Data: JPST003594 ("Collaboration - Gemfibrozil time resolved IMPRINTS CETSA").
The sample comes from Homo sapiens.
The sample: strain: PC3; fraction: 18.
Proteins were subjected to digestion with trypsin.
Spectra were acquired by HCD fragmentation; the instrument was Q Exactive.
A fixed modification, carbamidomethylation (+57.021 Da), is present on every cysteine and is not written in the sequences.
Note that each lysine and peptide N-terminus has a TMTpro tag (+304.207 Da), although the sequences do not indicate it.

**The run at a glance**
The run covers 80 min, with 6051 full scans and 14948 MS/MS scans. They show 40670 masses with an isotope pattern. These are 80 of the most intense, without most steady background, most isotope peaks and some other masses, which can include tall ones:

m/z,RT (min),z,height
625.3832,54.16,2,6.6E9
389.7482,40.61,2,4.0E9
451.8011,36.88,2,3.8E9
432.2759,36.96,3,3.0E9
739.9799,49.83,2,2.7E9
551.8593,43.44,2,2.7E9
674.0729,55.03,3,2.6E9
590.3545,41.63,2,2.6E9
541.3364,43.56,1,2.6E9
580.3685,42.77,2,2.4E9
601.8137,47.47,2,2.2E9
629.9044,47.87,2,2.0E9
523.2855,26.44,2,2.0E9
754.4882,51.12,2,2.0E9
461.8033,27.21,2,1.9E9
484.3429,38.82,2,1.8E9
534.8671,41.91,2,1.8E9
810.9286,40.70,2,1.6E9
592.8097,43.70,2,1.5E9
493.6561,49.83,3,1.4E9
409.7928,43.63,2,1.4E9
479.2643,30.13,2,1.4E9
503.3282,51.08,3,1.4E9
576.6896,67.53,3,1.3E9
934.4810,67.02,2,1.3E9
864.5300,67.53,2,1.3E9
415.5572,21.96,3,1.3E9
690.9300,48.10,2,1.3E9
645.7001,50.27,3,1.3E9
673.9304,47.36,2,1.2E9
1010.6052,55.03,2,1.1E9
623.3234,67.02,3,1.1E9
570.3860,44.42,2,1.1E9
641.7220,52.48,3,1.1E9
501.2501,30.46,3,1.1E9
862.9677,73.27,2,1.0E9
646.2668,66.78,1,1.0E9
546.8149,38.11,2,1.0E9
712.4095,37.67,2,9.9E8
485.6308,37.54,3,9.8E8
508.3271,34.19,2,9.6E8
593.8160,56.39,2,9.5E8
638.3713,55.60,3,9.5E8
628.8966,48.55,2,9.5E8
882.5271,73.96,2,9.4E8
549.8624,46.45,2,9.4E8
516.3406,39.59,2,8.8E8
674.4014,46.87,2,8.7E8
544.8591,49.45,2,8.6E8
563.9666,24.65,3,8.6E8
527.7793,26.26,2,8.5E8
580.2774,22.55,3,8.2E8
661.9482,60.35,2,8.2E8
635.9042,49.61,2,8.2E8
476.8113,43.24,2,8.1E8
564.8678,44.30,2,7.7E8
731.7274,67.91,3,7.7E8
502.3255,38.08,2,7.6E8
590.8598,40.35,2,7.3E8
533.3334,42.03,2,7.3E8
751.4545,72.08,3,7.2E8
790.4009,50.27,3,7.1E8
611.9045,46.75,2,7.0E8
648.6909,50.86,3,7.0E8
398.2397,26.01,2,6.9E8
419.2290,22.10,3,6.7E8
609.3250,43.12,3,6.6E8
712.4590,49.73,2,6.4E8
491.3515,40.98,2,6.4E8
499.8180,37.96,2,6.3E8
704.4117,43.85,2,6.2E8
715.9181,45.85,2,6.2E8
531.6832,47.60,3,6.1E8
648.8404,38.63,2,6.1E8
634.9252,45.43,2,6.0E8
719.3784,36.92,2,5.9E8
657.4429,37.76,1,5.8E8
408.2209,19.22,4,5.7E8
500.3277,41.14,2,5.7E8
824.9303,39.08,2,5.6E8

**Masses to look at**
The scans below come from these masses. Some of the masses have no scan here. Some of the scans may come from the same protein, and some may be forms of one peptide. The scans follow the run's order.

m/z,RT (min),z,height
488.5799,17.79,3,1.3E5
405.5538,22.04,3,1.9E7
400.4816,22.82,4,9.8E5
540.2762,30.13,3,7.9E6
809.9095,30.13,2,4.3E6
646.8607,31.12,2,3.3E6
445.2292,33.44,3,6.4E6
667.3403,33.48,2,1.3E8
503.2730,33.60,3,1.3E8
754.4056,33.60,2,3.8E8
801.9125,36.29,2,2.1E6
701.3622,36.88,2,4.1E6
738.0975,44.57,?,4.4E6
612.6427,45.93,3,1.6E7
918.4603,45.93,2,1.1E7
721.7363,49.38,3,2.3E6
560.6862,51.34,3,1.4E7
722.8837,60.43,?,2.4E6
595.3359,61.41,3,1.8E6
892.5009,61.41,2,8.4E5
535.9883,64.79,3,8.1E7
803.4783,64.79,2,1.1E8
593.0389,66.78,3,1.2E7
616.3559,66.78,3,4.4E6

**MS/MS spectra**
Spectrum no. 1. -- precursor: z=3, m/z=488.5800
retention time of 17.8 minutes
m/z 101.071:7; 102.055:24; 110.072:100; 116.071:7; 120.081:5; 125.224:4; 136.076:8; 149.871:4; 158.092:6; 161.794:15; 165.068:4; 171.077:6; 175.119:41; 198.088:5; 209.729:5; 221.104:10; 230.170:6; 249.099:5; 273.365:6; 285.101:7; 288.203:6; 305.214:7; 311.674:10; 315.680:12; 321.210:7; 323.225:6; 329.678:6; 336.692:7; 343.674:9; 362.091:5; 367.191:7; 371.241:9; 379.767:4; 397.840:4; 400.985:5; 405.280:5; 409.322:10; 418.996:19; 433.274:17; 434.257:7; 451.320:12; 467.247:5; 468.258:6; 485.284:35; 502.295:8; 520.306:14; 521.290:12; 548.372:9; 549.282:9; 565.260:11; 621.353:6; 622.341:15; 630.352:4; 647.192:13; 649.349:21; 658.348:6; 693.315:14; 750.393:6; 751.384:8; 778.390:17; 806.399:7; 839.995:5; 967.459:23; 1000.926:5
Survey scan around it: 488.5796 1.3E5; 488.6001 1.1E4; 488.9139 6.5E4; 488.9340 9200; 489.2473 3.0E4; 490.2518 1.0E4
Interpreted peaks: 101.071: imm(Q), 102.055: imm(E), 110.072: imm(H), 158.092: y_1-NH3, 175.119: y_1, 288.203: y_2, 305.214: cleaved tag, 311.674: y_5-CH4SO^2, 343.674: y_5^2, 371.241: y_3-CH4SO, 405.280: a_1, 433.274: b_1, 467.247: parent-CH4SO^3, 485.284: y_4-CH4SO, 502.295: b_2-H2O, 520.306: b_2, 549.282: y_4, 621.353: a_3, 622.341: y_5-CH4SO, 649.349: b_3, 750.393: a_4, 751.384: y_6-CH4SO, 778.390: b_4, 967.459: y_8-CH4SO
Leading candidate: QSEEHNM(ox)LR (confidence 99%)
From: Importin-11 (IPO11, Q9UI26)

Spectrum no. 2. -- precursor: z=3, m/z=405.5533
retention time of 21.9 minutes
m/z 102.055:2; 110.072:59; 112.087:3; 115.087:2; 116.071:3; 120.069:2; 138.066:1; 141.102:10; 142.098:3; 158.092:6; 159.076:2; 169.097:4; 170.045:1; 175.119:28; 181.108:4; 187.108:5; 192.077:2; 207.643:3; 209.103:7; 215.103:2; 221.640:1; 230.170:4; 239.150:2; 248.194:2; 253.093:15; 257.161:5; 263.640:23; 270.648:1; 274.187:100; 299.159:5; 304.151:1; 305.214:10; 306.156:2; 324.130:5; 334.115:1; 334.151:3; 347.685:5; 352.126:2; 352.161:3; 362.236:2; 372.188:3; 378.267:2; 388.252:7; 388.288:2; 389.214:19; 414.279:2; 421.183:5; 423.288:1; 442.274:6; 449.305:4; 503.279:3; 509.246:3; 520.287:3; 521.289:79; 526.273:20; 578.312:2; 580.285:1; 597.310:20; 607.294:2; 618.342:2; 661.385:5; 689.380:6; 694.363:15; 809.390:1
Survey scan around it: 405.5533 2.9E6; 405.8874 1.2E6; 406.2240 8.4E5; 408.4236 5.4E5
Interpreted peaks: 110.072: imm(H), 112.087: imm(R-NH3), 141.102: internal PA-CO, 158.092: y_1-NH3, 169.097: internal PA, 175.119: y_1, 181.108: internal AH-CO, 187.108: internal DV-CO, 209.103: internal AH, 215.103: internal DV, 253.093: internal HD, 257.161: y_2-NH3, 263.640: y_4^2, 274.187: y_2, 299.159: y_5^2, 305.214: cleaved tag, 306.156: internal PAH, 324.130: internal AHD, 347.685: y_6^2, 352.161: internal HDV, 372.188: y_3-NH3, 378.267: a_1, 389.214: y_3, 421.183: internal DPAH, 503.279: b_2-H2O, 509.246: y_4-NH3, 521.289: b_2, 526.273: y_4, 580.285: y_5-NH3, 597.310: y_5, 618.342: b_3, 661.385: a_4, 689.380: b_4, 694.363: y_6, 809.390: y_7
Leading candidate: TDPAHDVR (confidence 99%)
From: Collagen alpha-1(VI) chain (COL6A1, P12109)

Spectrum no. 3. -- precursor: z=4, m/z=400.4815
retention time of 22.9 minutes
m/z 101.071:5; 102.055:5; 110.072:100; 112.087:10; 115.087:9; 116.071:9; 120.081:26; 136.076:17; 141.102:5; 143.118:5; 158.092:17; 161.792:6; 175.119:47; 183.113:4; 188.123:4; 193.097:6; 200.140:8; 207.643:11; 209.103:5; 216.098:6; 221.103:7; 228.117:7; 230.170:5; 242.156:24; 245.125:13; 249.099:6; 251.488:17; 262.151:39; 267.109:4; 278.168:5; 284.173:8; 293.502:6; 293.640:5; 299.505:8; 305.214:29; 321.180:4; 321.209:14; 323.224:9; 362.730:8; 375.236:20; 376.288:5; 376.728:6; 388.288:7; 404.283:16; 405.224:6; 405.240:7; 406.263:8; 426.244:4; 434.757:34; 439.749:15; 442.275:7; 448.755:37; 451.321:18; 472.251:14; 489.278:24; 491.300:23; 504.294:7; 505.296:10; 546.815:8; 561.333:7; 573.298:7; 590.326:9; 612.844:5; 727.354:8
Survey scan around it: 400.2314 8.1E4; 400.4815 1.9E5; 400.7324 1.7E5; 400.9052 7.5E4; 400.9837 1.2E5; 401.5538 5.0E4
Interpreted peaks: 110.072: imm(H), 112.087: imm(R-NH3), 158.092: y_1-NH3, 175.119: y_1, 188.123: y_3^2, 216.098: internal TN, 245.125: y_2-NH3, 251.488: b_4^3, 262.151: y_2, 299.505: b_6^3, 305.214: cleaved tag, 375.236: y_3, 376.728: b_4^2, 405.240: b_5^2, 439.749: b_6-H2O^2, 448.755: b_6^2, 472.251: y_4-NH3, 489.278: y_4, 505.296: b_7^2, 546.815: b_8-H2O^2, 573.298: y_5-NH3, 590.326: y_5, 612.844: b_9^2
Leading candidate: RPGHGSLTNISR (confidence 99%)
From: SLIT-ROBO Rho GTPase-activating protein 1 (SRGAP1, Q7Z6B7)

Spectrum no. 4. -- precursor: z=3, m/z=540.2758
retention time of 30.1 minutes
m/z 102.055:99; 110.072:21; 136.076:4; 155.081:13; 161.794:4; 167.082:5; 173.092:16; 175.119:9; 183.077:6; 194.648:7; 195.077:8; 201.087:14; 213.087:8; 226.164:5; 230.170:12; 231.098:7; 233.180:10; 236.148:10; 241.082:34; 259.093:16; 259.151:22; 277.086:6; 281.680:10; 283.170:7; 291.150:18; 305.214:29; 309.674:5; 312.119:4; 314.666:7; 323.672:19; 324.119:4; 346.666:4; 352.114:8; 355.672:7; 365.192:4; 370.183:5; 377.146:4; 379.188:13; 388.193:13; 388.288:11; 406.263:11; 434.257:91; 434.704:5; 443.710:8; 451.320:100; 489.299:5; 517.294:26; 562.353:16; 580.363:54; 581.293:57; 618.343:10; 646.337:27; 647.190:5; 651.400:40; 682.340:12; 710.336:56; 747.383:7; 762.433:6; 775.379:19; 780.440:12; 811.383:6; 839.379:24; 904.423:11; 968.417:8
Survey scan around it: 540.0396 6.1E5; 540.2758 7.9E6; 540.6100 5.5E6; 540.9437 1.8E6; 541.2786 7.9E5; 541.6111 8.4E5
Interpreted peaks: 102.055: imm(E), 173.092: internal EA-CO, 183.077: internal EA-H2O, 201.087: internal EA, 226.164: y_1^2, 231.098: internal EE-CO, 241.082: internal EE-H2O, 259.093: internal EE, 277.086: internal M(ox)E, 281.680: y_2-H2O^2, 305.214: cleaved tag, 406.263: a_1, 434.257: b_1, 451.320: y_1, 517.294: b_2-CH4SO, 562.353: y_2-H2O, 580.363: y_2, 581.293: b_2, 646.337: b_3-CH4SO, 651.400: y_3, 682.340: a_3, 710.336: b_3, 762.433: y_4-H2O, 775.379: b_4-CH4SO, 780.440: y_4, 811.383: a_4, 839.379: b_4, 904.423: b_5-CH4SO, 968.417: b_5
Leading candidate: EM(ox)EEEAEK (confidence 99%)
From: Polyadenylate-binding protein 2 (PABPN1, Q86U42) (or a close relative)

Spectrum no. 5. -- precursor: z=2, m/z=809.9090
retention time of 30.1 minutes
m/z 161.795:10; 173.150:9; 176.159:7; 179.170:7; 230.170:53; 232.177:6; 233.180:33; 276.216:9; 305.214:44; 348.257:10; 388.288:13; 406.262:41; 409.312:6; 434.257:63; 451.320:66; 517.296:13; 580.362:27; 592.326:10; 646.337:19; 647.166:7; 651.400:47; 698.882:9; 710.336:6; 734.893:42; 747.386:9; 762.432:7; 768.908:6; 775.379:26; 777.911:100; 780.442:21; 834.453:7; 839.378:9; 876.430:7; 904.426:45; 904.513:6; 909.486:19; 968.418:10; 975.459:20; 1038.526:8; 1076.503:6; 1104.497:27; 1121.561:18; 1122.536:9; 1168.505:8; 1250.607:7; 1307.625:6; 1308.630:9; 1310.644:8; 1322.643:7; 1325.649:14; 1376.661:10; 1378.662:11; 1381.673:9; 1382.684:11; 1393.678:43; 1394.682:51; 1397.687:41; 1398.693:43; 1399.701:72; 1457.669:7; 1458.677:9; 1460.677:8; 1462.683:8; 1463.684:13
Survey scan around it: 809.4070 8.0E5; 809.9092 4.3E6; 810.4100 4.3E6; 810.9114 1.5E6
Same neutral mass as scan 4, in a different charge state and at about the same time. The peaks in common include that scan's b_1, b_3, b_4, b_5, y_1, y_2, y_3 and y_4.
Interpreted peaks: 305.214: cleaved tag, 406.262: a_1, 434.257: b_1, 451.320: y_1, 517.296: b_2-CH4SO, 580.362: y_2, 646.337: b_3-CH4SO, 651.400: y_3, 710.336: b_3, 762.432: y_4-H2O, 775.379: b_4-CH4SO, 777.911: parent-CH4SO^2, 780.442: y_4, 839.378: b_4, 904.426: b_5-CH4SO, 909.486: y_5, 968.418: b_5, 975.459: b_6-CH4SO, 1038.526: y_6, 1104.497: b_7-CH4SO, 1121.561: y_7-CH4SO, 1168.505: b_7
Leading candidate: EM(ox)EEEAEK (confidence 99%)
From: Polyadenylate-binding protein 2 (PABPN1, Q86U42) (or a close relative)

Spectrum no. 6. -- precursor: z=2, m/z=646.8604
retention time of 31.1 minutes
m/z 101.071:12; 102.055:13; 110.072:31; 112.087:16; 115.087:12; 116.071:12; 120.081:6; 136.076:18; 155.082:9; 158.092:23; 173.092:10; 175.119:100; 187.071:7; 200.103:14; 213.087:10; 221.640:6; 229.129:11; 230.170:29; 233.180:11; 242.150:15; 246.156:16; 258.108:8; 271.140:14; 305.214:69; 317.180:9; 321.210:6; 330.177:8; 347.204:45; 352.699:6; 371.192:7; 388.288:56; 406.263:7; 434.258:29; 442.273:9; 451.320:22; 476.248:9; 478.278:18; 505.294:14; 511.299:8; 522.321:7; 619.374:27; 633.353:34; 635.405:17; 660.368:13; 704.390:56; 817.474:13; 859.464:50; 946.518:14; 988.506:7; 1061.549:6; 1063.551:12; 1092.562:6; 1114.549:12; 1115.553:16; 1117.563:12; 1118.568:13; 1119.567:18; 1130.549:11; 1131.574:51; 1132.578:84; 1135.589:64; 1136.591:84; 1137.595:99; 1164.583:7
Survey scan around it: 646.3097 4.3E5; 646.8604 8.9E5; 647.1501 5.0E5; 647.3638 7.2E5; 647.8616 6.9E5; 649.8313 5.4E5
Interpreted peaks: 101.071: imm(Q), 102.055: imm(E), 112.087: imm(R-NH3), 158.092: y_1-NH3, 175.119: y_1, 229.129: y_2-NH3, 246.156: y_2, 271.140: internal AQA, 305.214: cleaved tag, 330.177: y_3-NH3, 347.204: y_3, 406.263: a_1, 434.258: b_1, 476.248: y_4, 505.294: b_2, 633.353: b_3, 660.368: y_6, 704.390: b_4, 817.474: b_5, 859.464: y_8, 946.518: b_6
Leading candidate: EAQAIETAR (confidence 99%)
From: Ubiquitin-conjugating enzyme E2 N (UBE2N, P61088) (or a close relative)

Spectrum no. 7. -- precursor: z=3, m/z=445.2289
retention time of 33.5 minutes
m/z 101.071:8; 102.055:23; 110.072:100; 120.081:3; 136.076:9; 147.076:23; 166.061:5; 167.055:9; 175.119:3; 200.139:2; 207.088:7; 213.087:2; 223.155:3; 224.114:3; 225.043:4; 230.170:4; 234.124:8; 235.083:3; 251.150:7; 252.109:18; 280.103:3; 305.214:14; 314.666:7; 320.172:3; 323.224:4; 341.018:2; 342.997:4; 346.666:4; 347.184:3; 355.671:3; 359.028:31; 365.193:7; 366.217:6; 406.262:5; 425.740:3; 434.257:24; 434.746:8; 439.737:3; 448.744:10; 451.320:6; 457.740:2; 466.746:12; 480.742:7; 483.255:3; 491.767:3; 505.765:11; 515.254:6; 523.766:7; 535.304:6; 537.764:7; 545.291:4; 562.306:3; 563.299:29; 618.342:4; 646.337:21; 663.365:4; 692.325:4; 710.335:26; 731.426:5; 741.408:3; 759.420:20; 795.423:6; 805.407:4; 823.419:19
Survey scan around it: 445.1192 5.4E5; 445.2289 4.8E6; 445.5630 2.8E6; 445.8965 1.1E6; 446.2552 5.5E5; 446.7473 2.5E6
Interpreted peaks: 101.071: imm(Q), 102.055: imm(E), 110.072: imm(H), 147.076: y_1, 223.155: internal IH-CO, 224.114: internal HN-CO, 251.150: internal IH, 252.109: internal HN, 305.214: cleaved tag, 365.193: internal IHN, 406.262: a_1, 434.257: b_1, 480.742: b_5^2, 535.304: a_2, 537.764: b_6^2, 545.291: b_2-H2O, 563.299: b_2, 646.337: b_3-CH4SO, 692.325: b_3-H2O, 710.335: b_3, 759.420: b_4-CH4SO, 795.423: a_4, 805.407: b_4-H2O, 823.419: b_4
Leading candidate: EEM(ox)IHNLQ (confidence 99%)
From: 26S proteasome non-ATPase regulatory subunit 12 (PSMD12, O00232)

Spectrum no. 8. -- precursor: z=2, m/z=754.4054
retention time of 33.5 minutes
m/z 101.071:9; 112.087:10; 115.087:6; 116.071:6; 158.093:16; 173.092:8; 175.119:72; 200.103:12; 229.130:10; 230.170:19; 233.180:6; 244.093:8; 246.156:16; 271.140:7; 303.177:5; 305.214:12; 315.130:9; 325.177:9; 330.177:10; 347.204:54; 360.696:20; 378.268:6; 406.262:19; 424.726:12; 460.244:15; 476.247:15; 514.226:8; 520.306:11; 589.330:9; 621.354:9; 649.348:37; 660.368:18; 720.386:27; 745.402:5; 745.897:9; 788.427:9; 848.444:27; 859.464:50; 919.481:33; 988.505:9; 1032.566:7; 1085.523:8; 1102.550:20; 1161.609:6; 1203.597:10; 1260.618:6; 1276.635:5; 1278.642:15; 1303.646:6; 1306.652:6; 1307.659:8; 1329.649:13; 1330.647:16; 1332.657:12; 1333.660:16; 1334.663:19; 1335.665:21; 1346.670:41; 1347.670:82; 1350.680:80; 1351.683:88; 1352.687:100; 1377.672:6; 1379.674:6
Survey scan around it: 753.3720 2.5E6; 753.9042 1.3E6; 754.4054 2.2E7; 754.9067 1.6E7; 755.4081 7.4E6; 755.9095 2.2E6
Relative to scan 6, this peptide measures about 215.09 Da heavier. Recurring here: that scan's y_1, y_2, y_3, y_4, y_6 and y_8. Moved by the same mass: that scan's b_1 to 649.348 (b_3 here), b_2 to 720.386 (b_4 here), b_3 to 848.444 (b_5 here), b_4 to 919.481 (b_6 here), b_5 to 1032.566 (b_7 here).
Interpreted peaks: 101.071: imm(Q), 112.087: imm(R-NH3), 158.093: y_1-NH3, 173.092: internal TA, 175.119: y_1, 200.103: internal AQ, 229.130: y_2-NH3, 244.093: internal NE, 246.156: y_2, 271.140: internal AQA, 305.214: cleaved tag, 315.130: internal NEA, 330.177: y_3-NH3, 347.204: y_3, 378.268: a_1, 406.262: b_1, 476.247: y_4, 520.306: b_2, 589.330: y_5, 621.354: a_3, 649.348: b_3, 660.368: y_6, 720.386: b_4, 745.402: parent-H2O^2, 745.897: parent-NH3^2, 788.427: y_7, 848.444: b_5, 859.464: y_8, 919.481: b_6, 988.505: y_9, 1032.566: b_7, 1085.523: y_10-NH3, 1102.550: y_10, 1161.609: b_8
Leading candidate: TNEAQAIETAR (confidence 99%)
From: Ubiquitin-conjugating enzyme E2 N (UBE2N, P61088) (or a close relative)

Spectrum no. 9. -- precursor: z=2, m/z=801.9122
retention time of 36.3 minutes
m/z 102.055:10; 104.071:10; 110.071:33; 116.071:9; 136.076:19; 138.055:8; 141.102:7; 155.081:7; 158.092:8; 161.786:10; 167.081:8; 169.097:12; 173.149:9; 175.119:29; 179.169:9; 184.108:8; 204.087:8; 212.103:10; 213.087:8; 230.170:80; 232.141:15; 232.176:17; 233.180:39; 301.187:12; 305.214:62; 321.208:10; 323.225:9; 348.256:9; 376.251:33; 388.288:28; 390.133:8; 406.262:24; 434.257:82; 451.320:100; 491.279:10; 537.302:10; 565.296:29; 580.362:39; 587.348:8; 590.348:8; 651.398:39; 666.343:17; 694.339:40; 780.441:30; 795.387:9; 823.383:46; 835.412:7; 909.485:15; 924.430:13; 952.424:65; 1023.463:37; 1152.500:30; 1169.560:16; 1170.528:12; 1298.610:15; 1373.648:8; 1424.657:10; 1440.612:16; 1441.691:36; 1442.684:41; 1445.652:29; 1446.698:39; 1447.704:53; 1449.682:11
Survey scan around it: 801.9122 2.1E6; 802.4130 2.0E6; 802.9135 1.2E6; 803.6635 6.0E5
Relative to scan 5, the neutral mass is about 15.99 Da lighter. The peaks in common include scan 5's b_1, y_1, y_2, y_3, y_4 and y_5. Moved by the same mass: that scan's b_3 to 694.339, b_4 to 823.383, b_5 to 952.424, b_7 to 1152.500.
Interpreted peaks: 102.055: imm(E), 305.214: cleaved tag, 390.133: internal MEE, 406.262: a_1, 434.257: b_1, 451.320: y_1, 537.302: a_2, 565.296: b_2, 580.362: y_2, 651.398: y_3, 666.343: a_3, 694.339: b_3, 780.441: y_4, 795.387: a_4, 823.383: b_4, 909.485: y_5, 924.430: a_5, 952.424: b_5, 1023.463: b_6, 1152.500: b_7, 1169.560: y_7
Leading candidate: EMEEEAEK (confidence 99%)
From: Polyadenylate-binding protein 2 (PABPN1, Q86U42) (or a close relative)

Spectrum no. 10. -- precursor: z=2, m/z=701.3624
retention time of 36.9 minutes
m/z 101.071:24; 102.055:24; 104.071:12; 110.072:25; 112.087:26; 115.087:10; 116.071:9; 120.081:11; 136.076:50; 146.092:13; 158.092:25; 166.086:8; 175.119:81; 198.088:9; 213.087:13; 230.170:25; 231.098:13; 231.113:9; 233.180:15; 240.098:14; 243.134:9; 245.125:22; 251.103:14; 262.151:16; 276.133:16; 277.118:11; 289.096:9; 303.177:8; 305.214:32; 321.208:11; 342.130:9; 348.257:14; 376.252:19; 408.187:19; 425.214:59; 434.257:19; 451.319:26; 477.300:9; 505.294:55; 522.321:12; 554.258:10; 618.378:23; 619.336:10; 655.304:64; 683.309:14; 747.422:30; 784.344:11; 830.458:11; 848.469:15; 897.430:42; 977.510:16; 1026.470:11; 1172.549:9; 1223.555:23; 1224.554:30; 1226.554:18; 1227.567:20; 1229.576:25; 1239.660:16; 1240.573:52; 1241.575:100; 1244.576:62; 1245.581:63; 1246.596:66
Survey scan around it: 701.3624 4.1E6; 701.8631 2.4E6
Interpreted peaks: 102.055: imm(E), 112.087: imm(R-NH3), 136.076: imm(Y), 158.092: y_1-NH3, 175.119: y_1, 245.125: y_2-NH3, 262.151: y_2, 305.214: cleaved tag, 348.257: a_1, 376.252: b_1, 408.187: y_3-NH3, 425.214: y_3, 477.300: a_2, 505.294: b_2, 554.258: y_4, 618.378: b_3, 655.304: y_5, 747.422: b_4, 784.344: y_6, 830.458: b_5-H2O, 848.469: b_5, 897.430: y_7, 977.510: b_6, 1026.470: y_8
Leading candidate: AEIETEYSR (confidence 99%)
From: SLIT-ROBO Rho GTPase-activating protein 1 (SRGAP1, Q7Z6B7)

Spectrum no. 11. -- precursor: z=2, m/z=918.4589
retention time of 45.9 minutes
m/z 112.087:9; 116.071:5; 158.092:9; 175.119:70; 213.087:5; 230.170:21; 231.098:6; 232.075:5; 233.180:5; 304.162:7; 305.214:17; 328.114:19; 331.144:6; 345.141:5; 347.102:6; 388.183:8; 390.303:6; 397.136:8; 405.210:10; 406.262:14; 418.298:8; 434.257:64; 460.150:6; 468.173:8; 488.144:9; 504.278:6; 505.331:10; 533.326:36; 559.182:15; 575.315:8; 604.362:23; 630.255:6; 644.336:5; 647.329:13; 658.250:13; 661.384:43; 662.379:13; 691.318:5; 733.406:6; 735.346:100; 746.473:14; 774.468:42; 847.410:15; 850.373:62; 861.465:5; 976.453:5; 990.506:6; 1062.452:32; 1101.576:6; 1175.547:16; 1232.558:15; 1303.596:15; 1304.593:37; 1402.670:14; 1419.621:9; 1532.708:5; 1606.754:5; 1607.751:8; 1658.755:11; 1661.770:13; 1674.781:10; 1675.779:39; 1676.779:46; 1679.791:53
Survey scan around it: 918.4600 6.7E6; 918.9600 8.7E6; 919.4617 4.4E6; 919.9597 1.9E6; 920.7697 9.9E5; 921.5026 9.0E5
Interpreted peaks: 112.087: imm(R-NH3), 158.092: y_1-NH3, 175.119: y_1, 213.087: internal PD, 231.098: internal TE, 232.075: internal CA, 304.162: y_2, 305.214: cleaved tag, 328.114: internal PDD, 331.144: internal CAV, 347.102: internal DCA, 388.183: y_3-NH3, 405.210: y_3, 406.262: a_1, 434.257: b_1, 488.144: internal PDDC, 504.278: y_4, 505.331: a_2, 533.326: b_2, 559.182: internal PDDCA, 575.315: y_5, 604.362: b_3, 658.250: internal PDDCAV, 661.384: b_4, 735.346: y_6, 746.473: a_5, 774.468: b_5, 850.373: y_7, 1062.452: y_9, 1101.576: b_8, 1175.547: y_10, 1232.558: y_11, 1303.596: y_12, 1402.670: y_13
Leading candidate: EVAGLPDDCAVTER (confidence 99%)
From: Mevalonate kinase (MVK, Q03426)

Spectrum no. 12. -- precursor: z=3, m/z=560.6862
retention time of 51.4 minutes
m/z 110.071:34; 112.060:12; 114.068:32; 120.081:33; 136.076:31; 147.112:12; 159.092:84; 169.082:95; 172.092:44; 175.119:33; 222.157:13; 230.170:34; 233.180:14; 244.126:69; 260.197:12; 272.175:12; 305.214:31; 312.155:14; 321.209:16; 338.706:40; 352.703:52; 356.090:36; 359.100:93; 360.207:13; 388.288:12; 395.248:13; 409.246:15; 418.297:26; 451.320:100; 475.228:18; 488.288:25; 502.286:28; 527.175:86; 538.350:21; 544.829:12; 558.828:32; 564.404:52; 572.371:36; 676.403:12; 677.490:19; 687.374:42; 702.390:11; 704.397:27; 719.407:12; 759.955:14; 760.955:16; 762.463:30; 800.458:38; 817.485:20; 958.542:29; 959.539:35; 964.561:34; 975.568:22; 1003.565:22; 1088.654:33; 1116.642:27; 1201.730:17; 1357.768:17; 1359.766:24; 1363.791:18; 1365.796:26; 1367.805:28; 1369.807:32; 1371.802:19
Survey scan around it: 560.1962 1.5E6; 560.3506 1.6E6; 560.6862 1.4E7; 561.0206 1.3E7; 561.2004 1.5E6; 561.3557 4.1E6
Interpreted peaks: 159.092: imm(W), 305.214: cleaved tag, 352.703: b_3^2, 409.246: b_4^2, 451.320: y_1, 502.286: b_5^2, 558.828: b_6^2, 564.404: y_2, 676.403: a_3, 677.490: y_3, 687.374: b_3-NH3, 704.397: b_3, 800.458: b_4-NH3, 817.485: b_4, 975.568: a_5, 1003.565: b_5, 1088.654: a_6, 1116.642: b_6, 1201.730: y_7-H2O
Leading candidate: RNEIWLLK (confidence 99%)
From: Heme-binding protein 1 (HEBP1, Q9NRV9)

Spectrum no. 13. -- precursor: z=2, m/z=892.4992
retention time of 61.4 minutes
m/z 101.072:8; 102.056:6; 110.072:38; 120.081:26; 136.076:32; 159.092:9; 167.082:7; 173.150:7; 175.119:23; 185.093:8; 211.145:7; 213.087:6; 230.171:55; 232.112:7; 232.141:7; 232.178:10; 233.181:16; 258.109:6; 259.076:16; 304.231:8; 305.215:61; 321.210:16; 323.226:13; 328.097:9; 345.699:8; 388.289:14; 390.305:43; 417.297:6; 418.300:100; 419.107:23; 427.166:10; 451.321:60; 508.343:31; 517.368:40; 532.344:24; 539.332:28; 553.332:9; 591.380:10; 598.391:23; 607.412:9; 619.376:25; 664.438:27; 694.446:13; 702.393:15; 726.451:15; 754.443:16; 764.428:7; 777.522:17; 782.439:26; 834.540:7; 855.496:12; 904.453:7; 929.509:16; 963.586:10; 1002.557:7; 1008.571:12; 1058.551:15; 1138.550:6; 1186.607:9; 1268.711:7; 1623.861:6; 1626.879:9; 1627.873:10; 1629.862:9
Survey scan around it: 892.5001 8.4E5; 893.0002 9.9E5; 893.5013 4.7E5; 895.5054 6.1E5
Interpreted peaks: 101.072: imm(Q), 102.056: imm(E), 120.081: imm(F), 136.076: imm(Y), 305.215: cleaved tag, 390.305: a_1, 418.300: b_1, 451.321: y_1, 532.344: b_2, 591.380: a_3, 598.391: y_2, 619.376: b_3, 726.451: y_3, 754.443: a_4, 764.428: b_4-H2O, 782.439: b_4, 855.496: y_4, 929.509: b_5, 1002.557: y_5, 1058.551: b_6, 1186.607: b_7
Leading candidate: LNSYFEQFK (confidence 99%)
From: Inositol polyphosphate-4-phosphatase type I A (INPP4A, Q96PE3)

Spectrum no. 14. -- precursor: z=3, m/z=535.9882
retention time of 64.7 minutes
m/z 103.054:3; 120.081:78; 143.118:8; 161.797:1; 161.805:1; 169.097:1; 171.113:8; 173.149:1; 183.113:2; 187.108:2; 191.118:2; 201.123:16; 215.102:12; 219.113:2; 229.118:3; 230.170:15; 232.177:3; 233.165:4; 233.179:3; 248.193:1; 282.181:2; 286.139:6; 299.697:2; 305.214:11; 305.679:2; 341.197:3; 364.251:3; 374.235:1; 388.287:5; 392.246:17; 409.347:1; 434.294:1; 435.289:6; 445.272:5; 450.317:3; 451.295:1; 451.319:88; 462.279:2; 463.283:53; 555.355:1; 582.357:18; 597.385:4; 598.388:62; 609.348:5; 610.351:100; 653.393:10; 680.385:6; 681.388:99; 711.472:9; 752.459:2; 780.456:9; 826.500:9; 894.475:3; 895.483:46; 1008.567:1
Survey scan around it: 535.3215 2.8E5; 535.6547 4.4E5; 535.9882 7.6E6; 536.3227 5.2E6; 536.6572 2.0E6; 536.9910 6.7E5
Interpreted peaks: 120.081: imm(F), 143.118: internal AV-CO, 171.113: internal AV, 187.108: internal VD-CO, 191.118: internal AF-CO, 201.123: internal DL-CO, 215.102: internal VD, 219.113: internal AF, 229.118: internal DL, 286.139: internal AVD, 299.697: y_2^2, 305.214: cleaved tag, 364.251: a_1, 392.246: b_1, 434.294: y_1-NH3, 435.289: a_2, 445.272: b_2-H2O, 451.319: y_1, 463.283: b_2, 582.357: a_3, 598.388: y_2, 610.351: b_3, 653.393: a_4, 681.388: b_4, 711.472: y_3, 752.459: a_5, 780.456: b_5, 826.500: y_4, 895.483: b_6, 1008.567: b_7
Leading candidate: SAFAVDLFK (confidence 99%)
From: Serpin B5 (SERPINB5, P36952)

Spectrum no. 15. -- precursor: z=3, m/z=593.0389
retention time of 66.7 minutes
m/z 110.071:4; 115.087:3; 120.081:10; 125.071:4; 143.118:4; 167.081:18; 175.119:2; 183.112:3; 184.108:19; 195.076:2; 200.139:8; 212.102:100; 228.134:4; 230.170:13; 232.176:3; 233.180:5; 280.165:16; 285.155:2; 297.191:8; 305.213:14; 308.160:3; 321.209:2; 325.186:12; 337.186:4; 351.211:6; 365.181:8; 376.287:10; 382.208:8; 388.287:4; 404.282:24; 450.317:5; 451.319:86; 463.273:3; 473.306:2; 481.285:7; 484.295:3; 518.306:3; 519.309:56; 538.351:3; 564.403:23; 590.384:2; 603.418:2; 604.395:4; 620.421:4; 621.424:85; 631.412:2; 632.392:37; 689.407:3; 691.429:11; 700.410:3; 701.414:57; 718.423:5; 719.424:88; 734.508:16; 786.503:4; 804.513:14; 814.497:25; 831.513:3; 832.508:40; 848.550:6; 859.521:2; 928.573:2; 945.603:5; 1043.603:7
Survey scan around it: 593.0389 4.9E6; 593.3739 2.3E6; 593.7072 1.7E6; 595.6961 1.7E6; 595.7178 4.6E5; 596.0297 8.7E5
Interpreted peaks: 184.108: internal PN-CO, 200.139: internal NI-CO, 212.102: internal PN, 228.134: internal NI, 285.155: internal NIG, 305.213: cleaved tag, 325.186: internal LPN, 376.287: a_1, 382.208: internal PNIG, 404.282: b_1, 451.319: y_1, 473.306: y_6^2, 519.309: b_2, 564.403: y_2, 603.418: y_3-H2O, 604.395: a_3, 621.424: y_3, 632.392: b_3, 691.429: a_4, 701.414: b_4-H2O, 719.424: b_4, 734.508: y_4, 804.513: a_5, 814.497: b_5-H2O, 832.508: b_5, 848.550: y_5, 928.573: y_6-NH3, 945.603: y_6, 1043.603: b_7
Leading candidate: VDLSLPNIGIK (confidence 99%)
From: Mevalonate kinase (MVK, Q03426)

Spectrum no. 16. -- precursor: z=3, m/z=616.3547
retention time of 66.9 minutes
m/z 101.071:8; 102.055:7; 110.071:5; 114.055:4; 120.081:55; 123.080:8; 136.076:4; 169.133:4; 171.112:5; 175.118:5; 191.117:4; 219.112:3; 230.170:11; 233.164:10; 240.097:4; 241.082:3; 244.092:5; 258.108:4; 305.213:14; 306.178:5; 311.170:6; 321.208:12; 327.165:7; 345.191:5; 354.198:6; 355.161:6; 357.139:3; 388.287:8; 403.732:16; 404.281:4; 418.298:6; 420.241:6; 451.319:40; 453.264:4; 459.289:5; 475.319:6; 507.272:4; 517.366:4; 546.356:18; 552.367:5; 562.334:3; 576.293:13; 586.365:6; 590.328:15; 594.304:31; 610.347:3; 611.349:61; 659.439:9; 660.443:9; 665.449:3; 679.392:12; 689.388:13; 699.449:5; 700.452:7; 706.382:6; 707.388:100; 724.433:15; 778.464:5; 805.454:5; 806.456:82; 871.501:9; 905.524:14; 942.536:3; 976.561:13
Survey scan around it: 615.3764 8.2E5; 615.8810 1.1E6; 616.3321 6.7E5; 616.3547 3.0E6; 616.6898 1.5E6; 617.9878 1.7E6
Interpreted peaks: 120.081: imm(F), 171.112: internal VA, 191.117: internal AF-CO, 219.112: internal AF, 305.213: cleaved tag, 306.178: y_2^2, 420.241: b_1, 451.319: y_1, 507.272: b_2, 576.293: b_3-H2O, 594.304: b_3, 610.347: parent-H2O^3, 611.349: y_2, 679.392: a_4, 707.388: b_4, 724.433: y_3, 778.464: a_5, 806.456: b_5, 871.501: y_4, 905.524: b_6, 942.536: y_5, 976.561: b_7
Leading candidate: DSSLVVAFICK (confidence 90%)
From: Zinc phosphodiesterase ELAC protein 2 (ELAC2, Q9BQ52)

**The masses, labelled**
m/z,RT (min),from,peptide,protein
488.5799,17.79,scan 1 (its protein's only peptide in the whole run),QSEEHNM(ox)LR,IPO11 (rests on one peptide)
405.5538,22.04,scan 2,TDPAHDVR,COL6A1
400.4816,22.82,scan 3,RPGHGSLTNISR,SRGAP1
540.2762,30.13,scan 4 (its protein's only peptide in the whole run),EM(ox)EEEAEK,PABPN1 (or a close relative) (rests on one peptide)
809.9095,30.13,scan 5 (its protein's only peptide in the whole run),EM(ox)EEEAEK,PABPN1 (or a close relative) (rests on one peptide)
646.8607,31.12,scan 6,EAQAIETAR,UBE2N (or a close relative)
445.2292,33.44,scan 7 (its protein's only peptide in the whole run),EEM(ox)IHNLQ,PSMD12 (rests on one peptide)
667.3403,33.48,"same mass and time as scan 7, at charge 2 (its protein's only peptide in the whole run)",EEM(ox)IHNLQ,PSMD12 (rests on one peptide)
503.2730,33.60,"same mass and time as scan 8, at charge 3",TNEAQAIETAR,UBE2N (or a close relative)
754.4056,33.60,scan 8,TNEAQAIETAR,UBE2N (or a close relative)
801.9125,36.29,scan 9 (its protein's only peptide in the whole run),EMEEEAEK,PABPN1 (or a close relative) (rests on one peptide)
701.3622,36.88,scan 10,AEIETEYSR,SRGAP1
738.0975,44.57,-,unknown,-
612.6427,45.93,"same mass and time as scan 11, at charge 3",EVAGLPDDCAVTER,MVK
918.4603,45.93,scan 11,EVAGLPDDCAVTER,MVK
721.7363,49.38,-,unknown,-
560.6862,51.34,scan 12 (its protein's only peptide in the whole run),RNEIWLLK,HEBP1 (rests on one peptide)
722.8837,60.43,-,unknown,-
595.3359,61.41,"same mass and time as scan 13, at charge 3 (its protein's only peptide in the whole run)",LNSYFEQFK,INPP4A (rests on one peptide)
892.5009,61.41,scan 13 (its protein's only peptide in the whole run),LNSYFEQFK,INPP4A (rests on one peptide)
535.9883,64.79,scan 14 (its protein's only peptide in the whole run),SAFAVDLFK,SERPINB5 (rests on one peptide)
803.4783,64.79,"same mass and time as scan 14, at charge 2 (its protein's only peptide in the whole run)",SAFAVDLFK,SERPINB5 (rests on one peptide)
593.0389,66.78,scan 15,VDLSLPNIGIK,MVK
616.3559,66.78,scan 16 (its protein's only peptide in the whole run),DSSLVVAFICK,ELAC2 (rests on one peptide)

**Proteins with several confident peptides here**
- Scans 3 and 10: 2 peptides of SLIT-ROBO Rho GTPase-activating protein 1 (SRGAP1, Q7Z6B7). These scans cover residues 57-65 and 912-923 of its 1085 residues.
- Scans 6 and 8: 2 peptides of Ubiquitin-conjugating enzyme E2 N (UBE2N, P61088). These scans cover residues 131-141 of its 152 residues. Each could also come from a close relative.
- Scans 11 and 15: 2 peptides of Mevalonate kinase (MVK, Q03426). These scans cover residues 49-59 and 93-106 of its 396 residues.